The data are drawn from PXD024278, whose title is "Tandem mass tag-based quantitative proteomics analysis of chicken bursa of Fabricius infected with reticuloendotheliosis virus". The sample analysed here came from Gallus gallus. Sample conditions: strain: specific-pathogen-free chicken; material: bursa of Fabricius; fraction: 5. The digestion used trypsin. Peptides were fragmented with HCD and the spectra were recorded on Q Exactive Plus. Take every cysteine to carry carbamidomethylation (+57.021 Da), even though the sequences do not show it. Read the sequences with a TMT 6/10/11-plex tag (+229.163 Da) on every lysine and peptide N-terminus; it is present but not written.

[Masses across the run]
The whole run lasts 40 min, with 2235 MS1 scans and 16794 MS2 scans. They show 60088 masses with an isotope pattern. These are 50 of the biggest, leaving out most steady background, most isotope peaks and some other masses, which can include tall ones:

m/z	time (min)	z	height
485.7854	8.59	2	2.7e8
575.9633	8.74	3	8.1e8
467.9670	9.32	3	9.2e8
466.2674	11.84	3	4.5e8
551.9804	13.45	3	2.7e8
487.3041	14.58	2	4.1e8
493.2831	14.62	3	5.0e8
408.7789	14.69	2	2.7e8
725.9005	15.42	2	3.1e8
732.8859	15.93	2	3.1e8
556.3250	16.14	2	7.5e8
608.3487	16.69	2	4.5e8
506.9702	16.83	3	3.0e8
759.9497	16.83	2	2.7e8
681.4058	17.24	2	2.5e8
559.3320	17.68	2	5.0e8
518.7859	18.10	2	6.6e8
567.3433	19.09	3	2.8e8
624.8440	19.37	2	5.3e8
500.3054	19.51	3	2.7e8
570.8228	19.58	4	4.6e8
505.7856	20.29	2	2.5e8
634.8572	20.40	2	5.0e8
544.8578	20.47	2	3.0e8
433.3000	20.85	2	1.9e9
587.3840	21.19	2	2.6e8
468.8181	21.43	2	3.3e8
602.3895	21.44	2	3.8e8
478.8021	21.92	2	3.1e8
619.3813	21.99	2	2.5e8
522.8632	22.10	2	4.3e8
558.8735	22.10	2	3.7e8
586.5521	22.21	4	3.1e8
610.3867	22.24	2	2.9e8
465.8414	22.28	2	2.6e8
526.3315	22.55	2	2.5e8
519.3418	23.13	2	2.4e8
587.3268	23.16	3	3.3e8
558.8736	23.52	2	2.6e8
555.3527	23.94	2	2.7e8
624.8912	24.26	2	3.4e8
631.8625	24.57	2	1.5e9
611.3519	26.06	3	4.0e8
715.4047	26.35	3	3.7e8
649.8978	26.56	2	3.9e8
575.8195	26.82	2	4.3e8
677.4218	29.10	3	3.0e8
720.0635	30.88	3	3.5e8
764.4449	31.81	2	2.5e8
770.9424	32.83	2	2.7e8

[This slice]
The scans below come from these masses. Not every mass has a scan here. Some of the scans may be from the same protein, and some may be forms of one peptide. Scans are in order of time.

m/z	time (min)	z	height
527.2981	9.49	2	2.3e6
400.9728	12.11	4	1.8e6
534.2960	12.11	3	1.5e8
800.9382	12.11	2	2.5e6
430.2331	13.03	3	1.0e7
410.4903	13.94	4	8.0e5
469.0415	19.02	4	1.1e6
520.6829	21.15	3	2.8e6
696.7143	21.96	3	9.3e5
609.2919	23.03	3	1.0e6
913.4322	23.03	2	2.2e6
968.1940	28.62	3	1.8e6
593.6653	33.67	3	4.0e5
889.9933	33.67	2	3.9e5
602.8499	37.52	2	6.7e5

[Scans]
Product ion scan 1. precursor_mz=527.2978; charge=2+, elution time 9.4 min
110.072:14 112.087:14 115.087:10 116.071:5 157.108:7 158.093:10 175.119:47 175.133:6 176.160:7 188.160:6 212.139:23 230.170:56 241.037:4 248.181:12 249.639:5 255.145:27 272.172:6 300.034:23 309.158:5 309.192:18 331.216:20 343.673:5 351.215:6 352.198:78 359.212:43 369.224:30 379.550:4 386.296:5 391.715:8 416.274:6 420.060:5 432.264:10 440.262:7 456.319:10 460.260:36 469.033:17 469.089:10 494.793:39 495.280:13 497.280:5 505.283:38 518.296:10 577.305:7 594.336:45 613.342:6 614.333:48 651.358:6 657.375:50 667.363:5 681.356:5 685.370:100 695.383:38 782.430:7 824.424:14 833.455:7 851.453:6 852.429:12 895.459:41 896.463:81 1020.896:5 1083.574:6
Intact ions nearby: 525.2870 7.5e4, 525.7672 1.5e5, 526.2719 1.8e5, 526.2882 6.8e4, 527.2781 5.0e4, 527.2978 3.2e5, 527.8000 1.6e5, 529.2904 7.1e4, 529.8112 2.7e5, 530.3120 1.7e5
Fragment annotation: b5 at 685.37; y3-NH3 at 352.20; intact tag at 230.17; a5 at 657.38; b4 at 614.33; y1 at 175.12; y6 at 594.34; b1 at 359.21; y7 at 695.38; b2 at 460.26; y3 at 369.22; y2-NH3 at 255.15; a1 at 331.22; immonium R-NH3 at 112.09; a2 at 432.26; y1-NH3 at 158.09; p-H2O 2+ at 518.30; b6 at 782.43; y6-NH3 at 577.31; y4 at 440.26; y1-H2O at 157.11; y3-H2O at 351.22; y2 at 272.17; b5-H2O at 667.36; y5 at 497.28
Best match: ETPGAPPR, secure, 99%
Source protein: RING-type domain-containing protein (A0A8V0XMN9)

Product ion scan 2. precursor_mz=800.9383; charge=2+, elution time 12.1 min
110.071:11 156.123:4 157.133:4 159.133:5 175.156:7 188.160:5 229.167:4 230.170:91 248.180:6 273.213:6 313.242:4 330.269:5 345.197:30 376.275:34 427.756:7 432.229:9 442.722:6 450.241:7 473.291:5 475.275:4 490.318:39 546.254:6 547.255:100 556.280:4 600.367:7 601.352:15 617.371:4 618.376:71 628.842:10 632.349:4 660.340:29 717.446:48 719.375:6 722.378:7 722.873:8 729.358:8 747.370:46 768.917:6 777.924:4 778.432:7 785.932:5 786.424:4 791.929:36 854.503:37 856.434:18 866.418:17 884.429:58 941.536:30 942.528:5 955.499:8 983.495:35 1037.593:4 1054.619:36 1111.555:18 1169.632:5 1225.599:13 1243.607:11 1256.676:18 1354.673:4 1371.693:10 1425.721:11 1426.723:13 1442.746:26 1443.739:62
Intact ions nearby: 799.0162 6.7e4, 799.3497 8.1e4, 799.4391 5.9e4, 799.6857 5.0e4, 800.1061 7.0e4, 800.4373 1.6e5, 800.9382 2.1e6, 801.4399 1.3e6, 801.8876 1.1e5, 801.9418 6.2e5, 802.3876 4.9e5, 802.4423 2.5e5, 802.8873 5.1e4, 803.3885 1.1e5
Fragment annotation: b3 at 547.26; intact tag at 230.17; y3 at 618.38; b6 at 884.43; y4 at 717.45; b5 at 747.37; y2 at 490.32; y5 at 854.50; p-H2O 2+ at 791.93; y7 at 1054.62; b7 at 983.50; y1 at 376.28; b1 at 345.20; y6 at 941.54; b4 at 660.34; a6 at 856.43; b8 at 1111.56; y9 at 1256.68; b6-H2O at 866.42; y3-NH3 at 601.35; b9 at 1225.60; immonium H at 110.07; y9 2+ at 628.84; b2 at 432.23; b5-H2O at 729.36; a7 at 955.50; y3-H2O at 600.37; y5 2+ at 427.76; a5 at 719.38; b6 2+ at 442.72; y2-NH3 at 473.29; y7-NH3 at 1037.59; b8 2+ at 556.28
Best match: DSDLSHVQNK, secure, 99%
Source protein: Synaptotagmin binding cytoplasmic RNA interacting protein (SYNCRIP, A0A3Q2UAF8)

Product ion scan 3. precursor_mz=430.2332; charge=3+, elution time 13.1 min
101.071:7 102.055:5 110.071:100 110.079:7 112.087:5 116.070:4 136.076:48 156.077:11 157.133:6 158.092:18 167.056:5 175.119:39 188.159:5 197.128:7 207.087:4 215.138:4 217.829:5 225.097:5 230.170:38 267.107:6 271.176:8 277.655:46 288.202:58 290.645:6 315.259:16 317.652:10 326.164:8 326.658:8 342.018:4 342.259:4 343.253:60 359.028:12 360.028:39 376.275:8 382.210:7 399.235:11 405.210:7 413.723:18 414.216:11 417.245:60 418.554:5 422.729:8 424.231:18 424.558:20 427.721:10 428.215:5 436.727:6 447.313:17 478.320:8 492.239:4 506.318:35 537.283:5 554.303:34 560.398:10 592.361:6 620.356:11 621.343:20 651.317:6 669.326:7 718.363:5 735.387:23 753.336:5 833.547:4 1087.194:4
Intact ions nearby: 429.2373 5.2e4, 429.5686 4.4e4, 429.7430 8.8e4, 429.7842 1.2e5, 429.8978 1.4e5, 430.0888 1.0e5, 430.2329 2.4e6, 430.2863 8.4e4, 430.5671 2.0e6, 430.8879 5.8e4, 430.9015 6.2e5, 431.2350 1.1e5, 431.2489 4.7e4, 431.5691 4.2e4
Fragment annotation: immonium H at 110.07; y3 at 417.25; b1 at 343.25; y2 at 288.20; immonium Y at 136.08; y4 2+ at 277.66; y1 at 175.12; intact tag at 230.17; b2 at 506.32; y4 at 554.30; b4 at 735.39; p-NH3 3+ at 424.56; b3 at 621.34; y1-NH3 at 158.09; p-H2O 3+ at 424.23; a1 at 315.26; y3-H2O at 399.24; b5-H2O 2+ at 427.72; y5-NH3 2+ at 326.16; a2 at 478.32; y2-NH3 at 271.18; b5 2+ at 436.73; int(HE) at 267.11; y5-NH3 at 651.32; b4-NH3 at 718.36; b5-NH3 2+ at 428.22; immonium R-NH3 at 112.09; immonium E at 102.06; b6-H2O 2+ at 492.24
Best match: LYN(deam)NHEIR, uncertain, 50%; else LYNN(deam)HEIR, uncertain, 45%
Source protein: Synaptotagmin binding cytoplasmic RNA interacting protein (SYNCRIP, A0A3Q2UAF8)

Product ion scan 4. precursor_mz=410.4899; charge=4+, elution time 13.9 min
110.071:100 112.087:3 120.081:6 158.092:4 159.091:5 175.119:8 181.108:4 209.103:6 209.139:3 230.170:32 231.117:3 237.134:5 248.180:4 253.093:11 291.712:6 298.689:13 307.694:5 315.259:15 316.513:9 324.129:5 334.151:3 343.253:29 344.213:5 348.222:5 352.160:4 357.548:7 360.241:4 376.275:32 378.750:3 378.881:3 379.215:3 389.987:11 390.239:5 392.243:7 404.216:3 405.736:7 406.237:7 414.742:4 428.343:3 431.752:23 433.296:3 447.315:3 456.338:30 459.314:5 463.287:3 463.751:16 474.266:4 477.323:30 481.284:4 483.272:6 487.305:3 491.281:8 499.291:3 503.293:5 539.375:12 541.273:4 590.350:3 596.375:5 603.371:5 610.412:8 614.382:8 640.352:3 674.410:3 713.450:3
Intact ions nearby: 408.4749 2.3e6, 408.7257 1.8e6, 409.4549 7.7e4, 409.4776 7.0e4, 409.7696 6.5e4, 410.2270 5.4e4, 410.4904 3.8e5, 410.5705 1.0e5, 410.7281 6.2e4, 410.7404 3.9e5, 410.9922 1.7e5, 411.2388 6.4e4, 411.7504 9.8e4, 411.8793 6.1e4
Fragment annotation: immonium H at 110.07; y1 at 376.28; intact tag at 230.17; y2 at 477.32; b2 at 456.34; b1 at 343.25; b6 2+ at 463.75; a1 at 315.26; y3-H2O 2+ at 298.69; b3-CH4SO at 539.38; int(HD) at 253.09; b4-CH4SO at 610.41; y3 at 614.38; b5 2+ at 406.24; y5-H2O 2+ at 405.74; y6 2+ at 483.27; int(AH) at 209.10; int(VH) at 237.13; b3 at 603.37; y3 2+ at 307.69; y4-H2O 2+ at 348.22; y2-H2O at 459.31; int(AHD) at 324.13; y3-H2O at 596.38; y6-H2O 2+ at 474.27; int(AH-CO) at 181.11; int(HDV) at 352.16; y5 2+ at 414.74; y4 at 713.45; int(VH-CO) at 209.14; a2 at 428.34; b4 at 674.41
Best match: ILM(ox)AHDVHTK, secure, 99%
Source protein: N-acetyltaurine hydrolase (PTER, A0A8V0XHV6)

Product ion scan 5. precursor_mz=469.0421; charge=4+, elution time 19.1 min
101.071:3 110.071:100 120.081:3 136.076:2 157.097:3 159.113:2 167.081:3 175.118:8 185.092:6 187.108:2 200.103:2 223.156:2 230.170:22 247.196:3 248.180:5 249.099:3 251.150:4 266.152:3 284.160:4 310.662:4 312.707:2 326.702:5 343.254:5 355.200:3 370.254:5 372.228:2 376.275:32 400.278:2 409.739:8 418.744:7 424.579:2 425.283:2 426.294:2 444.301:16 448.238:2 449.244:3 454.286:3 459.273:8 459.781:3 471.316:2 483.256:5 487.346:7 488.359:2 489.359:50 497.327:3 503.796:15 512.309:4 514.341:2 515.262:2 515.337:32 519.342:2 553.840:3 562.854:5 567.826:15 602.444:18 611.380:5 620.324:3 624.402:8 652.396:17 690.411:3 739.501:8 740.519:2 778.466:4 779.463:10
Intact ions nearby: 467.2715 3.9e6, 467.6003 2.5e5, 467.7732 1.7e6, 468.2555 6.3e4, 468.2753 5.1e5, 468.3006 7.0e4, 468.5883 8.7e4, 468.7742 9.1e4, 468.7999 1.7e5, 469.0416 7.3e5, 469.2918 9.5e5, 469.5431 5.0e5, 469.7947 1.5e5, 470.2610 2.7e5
Fragment annotation: immonium H at 110.07; y2 at 489.36; b3 at 515.34; y1 at 376.28; intact tag at 230.17; y3 at 602.44; b4 at 652.40; b2 at 444.30; b9 2+ at 567.83; b8 2+ at 503.80; b6-H2O 2+ at 409.74; a4 at 624.40; b7-H2O 2+ at 459.27; y4 at 739.50; a3 at 487.35; b6 2+ at 418.74; int(PS) at 185.09; y8 2+ at 562.85; y4 2+ at 370.25; b4 2+ at 326.70; int(PSVAQ) at 483.26; b1 at 343.25; y9 2+ at 611.38; int(HL) at 251.15; int(PSV) at 284.16; b3-H2O at 497.33; int(PSVA) at 355.20; int(PS-CO) at 157.10; int(PS-H2O) at 167.08; immonium Q at 101.07; int(PSV-H2O) at 266.15; y7 2+ at 519.34; b2-H2O at 426.29; int(HL-CO) at 223.16; int(SV) at 187.11; int(AQ) at 200.10; int(SV-CO) at 159.11
Best match: LTAHPSVAQHLLK, secure, 99%
Source protein: DNA-binding protein SMUBP-2 (IGHMBP2, E1BY42)

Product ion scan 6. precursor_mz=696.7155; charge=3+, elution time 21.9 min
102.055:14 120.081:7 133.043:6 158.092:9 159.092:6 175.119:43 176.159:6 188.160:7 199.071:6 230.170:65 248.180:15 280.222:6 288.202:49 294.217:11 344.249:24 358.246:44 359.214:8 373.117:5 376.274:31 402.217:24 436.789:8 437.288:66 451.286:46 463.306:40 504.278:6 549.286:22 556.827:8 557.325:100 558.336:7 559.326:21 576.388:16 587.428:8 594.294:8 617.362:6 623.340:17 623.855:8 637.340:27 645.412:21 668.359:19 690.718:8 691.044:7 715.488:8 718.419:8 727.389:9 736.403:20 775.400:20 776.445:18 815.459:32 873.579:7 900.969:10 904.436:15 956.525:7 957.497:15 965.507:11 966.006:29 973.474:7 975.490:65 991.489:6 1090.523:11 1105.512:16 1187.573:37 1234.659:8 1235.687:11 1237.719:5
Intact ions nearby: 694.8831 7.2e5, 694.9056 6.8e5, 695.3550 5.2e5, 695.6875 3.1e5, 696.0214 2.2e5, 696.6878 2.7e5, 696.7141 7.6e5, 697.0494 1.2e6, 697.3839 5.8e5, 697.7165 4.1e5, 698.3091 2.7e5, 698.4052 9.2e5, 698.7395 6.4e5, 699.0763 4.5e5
Fragment annotation: b5 2+ at 557.33; y8 at 975.49; intact tag at 230.17; y2 at 288.20; b3 2+ at 451.29; b2 2+ at 358.25; y1 at 175.12; y10 at 1187.57; y7 at 815.46; b6 2+ at 637.34; immonium E at 102.06; b1 2+ at 294.22; y9 at 1090.52; b11 2+ at 900.97; y1-NH3 at 158.09; b8-H2O 2+ at 727.39; b2 at 715.49; b1 at 587.43; y10 2+ at 594.29; p-H2O 3+ at 690.72; a3 at 873.58; p-NH3 3+ at 691.04; immonium W at 159.09; y5 at 617.36; immonium C(cam) at 133.04; y4 at 504.28; int(PN(deam)C) at 373.12
Best match: KQWPN(deam)CPTISEIR, secure, 99%
Source protein: Cathepsin B (CTSB, P43233)

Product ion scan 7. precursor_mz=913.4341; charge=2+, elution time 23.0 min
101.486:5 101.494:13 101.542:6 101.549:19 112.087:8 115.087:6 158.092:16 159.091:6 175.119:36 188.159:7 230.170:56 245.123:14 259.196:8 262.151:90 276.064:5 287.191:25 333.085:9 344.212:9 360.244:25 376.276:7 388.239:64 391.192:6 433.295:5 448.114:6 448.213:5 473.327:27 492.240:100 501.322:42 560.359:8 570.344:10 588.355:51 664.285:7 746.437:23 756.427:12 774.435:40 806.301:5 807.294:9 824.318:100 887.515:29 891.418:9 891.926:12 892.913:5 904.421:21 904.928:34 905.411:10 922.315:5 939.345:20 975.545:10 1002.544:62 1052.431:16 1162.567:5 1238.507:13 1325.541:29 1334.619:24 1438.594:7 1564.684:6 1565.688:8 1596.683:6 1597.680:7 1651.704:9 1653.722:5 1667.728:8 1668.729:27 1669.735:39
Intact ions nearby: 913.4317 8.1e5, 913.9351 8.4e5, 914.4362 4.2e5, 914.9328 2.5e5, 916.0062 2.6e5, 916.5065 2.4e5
Fragment annotation: y4 at 492.24; y7 at 824.32; y2 at 262.15; b2 at 388.24; b7 at 1002.54; intact tag at 230.17; b4 at 588.36; b3 at 501.32; b5 at 774.44; y1 at 175.12; p-H2O 2+ M+1 at 904.93; b6 at 887.52; y11 at 1325.54; a3 at 473.33; a2 at 360.24; b1 at 287.19; b10 at 1334.62; a5 at 746.44; p-H2O 2+ at 904.42; y8 at 939.35; y9 at 1052.43; y1-NH3 at 158.09; y2-NH3 at 245.12; y10 at 1238.51; b5-H2O at 756.43; b4-H2O at 570.34; int(DCG) at 333.09; y7-NH3 at 807.29; a1 at 259.20; immonium R-NH3 at 112.09; a4 at 560.36; y6 at 664.29; int(DCGD) at 448.11; immonium W at 159.09; y3 at 391.19; y7-H2O at 806.30; b8 at 1162.57; int(DC) at 276.06; y8-NH3 at 922.32
Best match: GTISWIDCGDTESR, secure, 99%
Source protein: Protein disulfide-isomerase A5 (PDIA5, A0A8V0ZHR1)

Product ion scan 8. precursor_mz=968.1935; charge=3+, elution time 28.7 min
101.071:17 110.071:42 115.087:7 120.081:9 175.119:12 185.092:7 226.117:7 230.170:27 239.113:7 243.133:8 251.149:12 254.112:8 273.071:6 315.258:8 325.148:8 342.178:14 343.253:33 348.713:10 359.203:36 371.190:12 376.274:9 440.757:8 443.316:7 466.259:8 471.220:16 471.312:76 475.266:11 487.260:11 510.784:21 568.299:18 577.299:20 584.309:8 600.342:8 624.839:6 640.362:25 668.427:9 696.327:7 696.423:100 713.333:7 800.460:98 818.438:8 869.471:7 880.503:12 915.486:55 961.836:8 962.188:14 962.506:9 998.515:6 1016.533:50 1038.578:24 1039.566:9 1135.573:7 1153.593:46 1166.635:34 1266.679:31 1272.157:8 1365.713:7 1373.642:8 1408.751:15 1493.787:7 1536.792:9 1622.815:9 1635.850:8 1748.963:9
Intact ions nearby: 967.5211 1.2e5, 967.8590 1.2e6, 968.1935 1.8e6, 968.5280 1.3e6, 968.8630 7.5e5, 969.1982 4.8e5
Fragment annotation: b4 at 696.42; y7 at 800.46; b2 at 471.31; y8 at 915.49; y9 at 1016.53; y10 at 1153.59; immonium H at 110.07; y3 at 359.20; b9 at 1166.64; b1 at 343.25; y11 at 1266.68; intact tag at 230.17; b8 at 1038.58; y10 2+ at 577.30; y10-H2O 2+ at 568.30; immonium Q at 101.07; int(PSSAQ) at 471.22; b11 at 1408.75; y3-NH3 at 342.18; p-NH3 3+ at 962.19; int(LH) at 251.15; y1 at 175.12; b6 at 880.50; int(QLE) at 371.19; y4 at 487.26; a4 at 668.43; b14 at 1748.96; y5 at 600.34; a1 at 315.26; int(LE) at 243.13; a2 at 443.32; int(HT) at 239.11; y13 at 1493.79; y10-H2O at 1135.57; int(QP) at 226.12; int(PS) at 185.09; y9-H2O at 998.52; y11-H2O 2+ at 624.84
Best match: LQPQPSSAQLEQVLHTN(deam)SLLQPSR at M+1, probable, 90%
Source protein: Extended synaptotagmin-1 (ESYT1, A0A8V1A0A0)

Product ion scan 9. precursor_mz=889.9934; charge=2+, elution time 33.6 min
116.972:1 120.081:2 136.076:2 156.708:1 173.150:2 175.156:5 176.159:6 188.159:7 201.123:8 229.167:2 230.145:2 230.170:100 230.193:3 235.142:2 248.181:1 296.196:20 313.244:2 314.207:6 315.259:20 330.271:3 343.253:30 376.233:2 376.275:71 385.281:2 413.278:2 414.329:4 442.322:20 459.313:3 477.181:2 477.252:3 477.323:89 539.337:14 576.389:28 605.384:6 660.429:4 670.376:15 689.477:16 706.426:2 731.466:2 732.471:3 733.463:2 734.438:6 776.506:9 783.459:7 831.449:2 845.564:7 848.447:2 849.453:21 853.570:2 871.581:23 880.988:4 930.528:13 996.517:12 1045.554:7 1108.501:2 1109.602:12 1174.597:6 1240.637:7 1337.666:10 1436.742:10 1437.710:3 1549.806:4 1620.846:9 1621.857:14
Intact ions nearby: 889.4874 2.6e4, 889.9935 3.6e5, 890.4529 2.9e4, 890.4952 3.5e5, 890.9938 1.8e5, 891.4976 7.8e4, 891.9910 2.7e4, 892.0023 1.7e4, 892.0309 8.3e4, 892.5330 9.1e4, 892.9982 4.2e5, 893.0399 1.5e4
Fragment annotation: intact tag at 230.17; y1 at 376.28; b1 at 343.25; b5 at 849.45; b2 at 442.32; a1 at 315.26; y3 at 670.38; y2 at 539.34; y5 at 930.53; b6 at 996.52; b7 at 1109.60; y9 at 1436.74; y8 at 1337.67; y4 at 783.46; y6 at 1045.55; b8 at 1240.64; b3 at 605.38; y7 at 1174.60; p-H2O 2+ at 880.99; a2 at 414.33; b5-H2O at 831.45; immonium Y at 136.08; immonium F at 120.08
Best match: IVYEDFLMYK, secure, 99%
Source protein: Cathepsin B (CTSB, P43233)

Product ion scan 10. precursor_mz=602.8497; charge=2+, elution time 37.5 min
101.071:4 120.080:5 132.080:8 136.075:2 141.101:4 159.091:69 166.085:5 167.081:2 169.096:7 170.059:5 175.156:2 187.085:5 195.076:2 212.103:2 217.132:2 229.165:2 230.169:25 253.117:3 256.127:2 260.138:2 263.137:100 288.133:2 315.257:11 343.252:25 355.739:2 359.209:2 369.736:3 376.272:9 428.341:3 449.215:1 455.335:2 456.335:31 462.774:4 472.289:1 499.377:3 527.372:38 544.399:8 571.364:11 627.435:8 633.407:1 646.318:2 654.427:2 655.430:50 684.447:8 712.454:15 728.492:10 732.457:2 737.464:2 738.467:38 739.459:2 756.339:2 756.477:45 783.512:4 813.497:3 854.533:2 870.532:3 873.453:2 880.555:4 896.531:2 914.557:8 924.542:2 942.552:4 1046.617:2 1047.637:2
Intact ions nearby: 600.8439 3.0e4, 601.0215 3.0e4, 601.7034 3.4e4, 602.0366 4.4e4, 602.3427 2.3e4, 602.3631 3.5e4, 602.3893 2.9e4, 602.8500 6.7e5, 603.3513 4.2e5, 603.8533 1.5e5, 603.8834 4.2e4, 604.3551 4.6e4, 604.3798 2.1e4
Fragment annotation: y2 at 263.14; immonium W at 159.09; b4 at 655.43; b5 at 756.48; b3 at 527.37; b5-H2O at 738.47; b2 at 456.34; b1 at 343.25; intact tag at 230.17; a1 at 315.26; a6 at 914.56; a4 at 627.44; y1 at 166.09; immonium F at 120.08; immonium Q at 101.07; b6 at 942.55; a3 at 499.38; a2 at 428.34; b6-H2O at 924.54; int(TW) at 288.13; int(TW-CO) at 260.14; y3 at 449.22
Best match: ILAQTWPF, secure, 99%
Source protein: Extended synaptotagmin-1 (ESYT1, A0A8V1A0A0)

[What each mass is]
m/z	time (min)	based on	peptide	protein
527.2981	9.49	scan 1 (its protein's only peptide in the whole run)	ETPGAPPR	RING-type domain-containing protein (A0A8V0XMN9) (rests on one peptide)
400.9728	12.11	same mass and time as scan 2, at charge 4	DSDLSHVQNK	SYNCRIP
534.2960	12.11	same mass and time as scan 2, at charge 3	DSDLSHVQNK	SYNCRIP
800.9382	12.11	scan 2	DSDLSHVQNK	SYNCRIP
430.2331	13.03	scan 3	LYN(deam)NHEIR (site uncertain)	SYNCRIP
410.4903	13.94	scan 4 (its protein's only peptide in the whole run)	ILM(ox)AHDVHTK	PTER (rests on one peptide)
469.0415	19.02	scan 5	LTAHPSVAQHLLK	IGHMBP2
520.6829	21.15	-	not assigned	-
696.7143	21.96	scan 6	KQWPN(deam)CPTISEIR	CTSB
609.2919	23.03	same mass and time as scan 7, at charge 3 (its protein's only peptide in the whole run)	GTISWIDCGDTESR	PDIA5 (rests on one peptide)
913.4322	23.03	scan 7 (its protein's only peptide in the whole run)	GTISWIDCGDTESR	PDIA5 (rests on one peptide)
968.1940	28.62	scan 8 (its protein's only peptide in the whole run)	LQPQPSSAQLEQVLHTN(deam)SLLQPSR at M+1	ESYT1 (rests on one peptide)
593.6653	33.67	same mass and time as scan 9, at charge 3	IVYEDFLMYK	CTSB
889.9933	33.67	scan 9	IVYEDFLMYK	CTSB
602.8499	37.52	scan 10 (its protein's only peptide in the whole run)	ILAQTWPF	ESYT1 (rests on one peptide)

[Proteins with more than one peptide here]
- Scans 2 and 3: 2 peptides of Synaptotagmin binding cytoplasmic RNA interacting protein (SYNCRIP, A0A3Q2UAF8). These scans cover residues 82-91 and 222-229 of its 623 residues.
- Scans 6 and 9: 2 peptides of Cathepsin B (CTSB, P43233). These scans cover residues 88-100 and 255-264 of its 340 residues.
- Scans 8 and 10: 2 peptides of Extended synaptotagmin-1 (ESYT1, A0A8V1A0A0). These scans cover residues 378-385 and 994-1017 of its 1327 residues.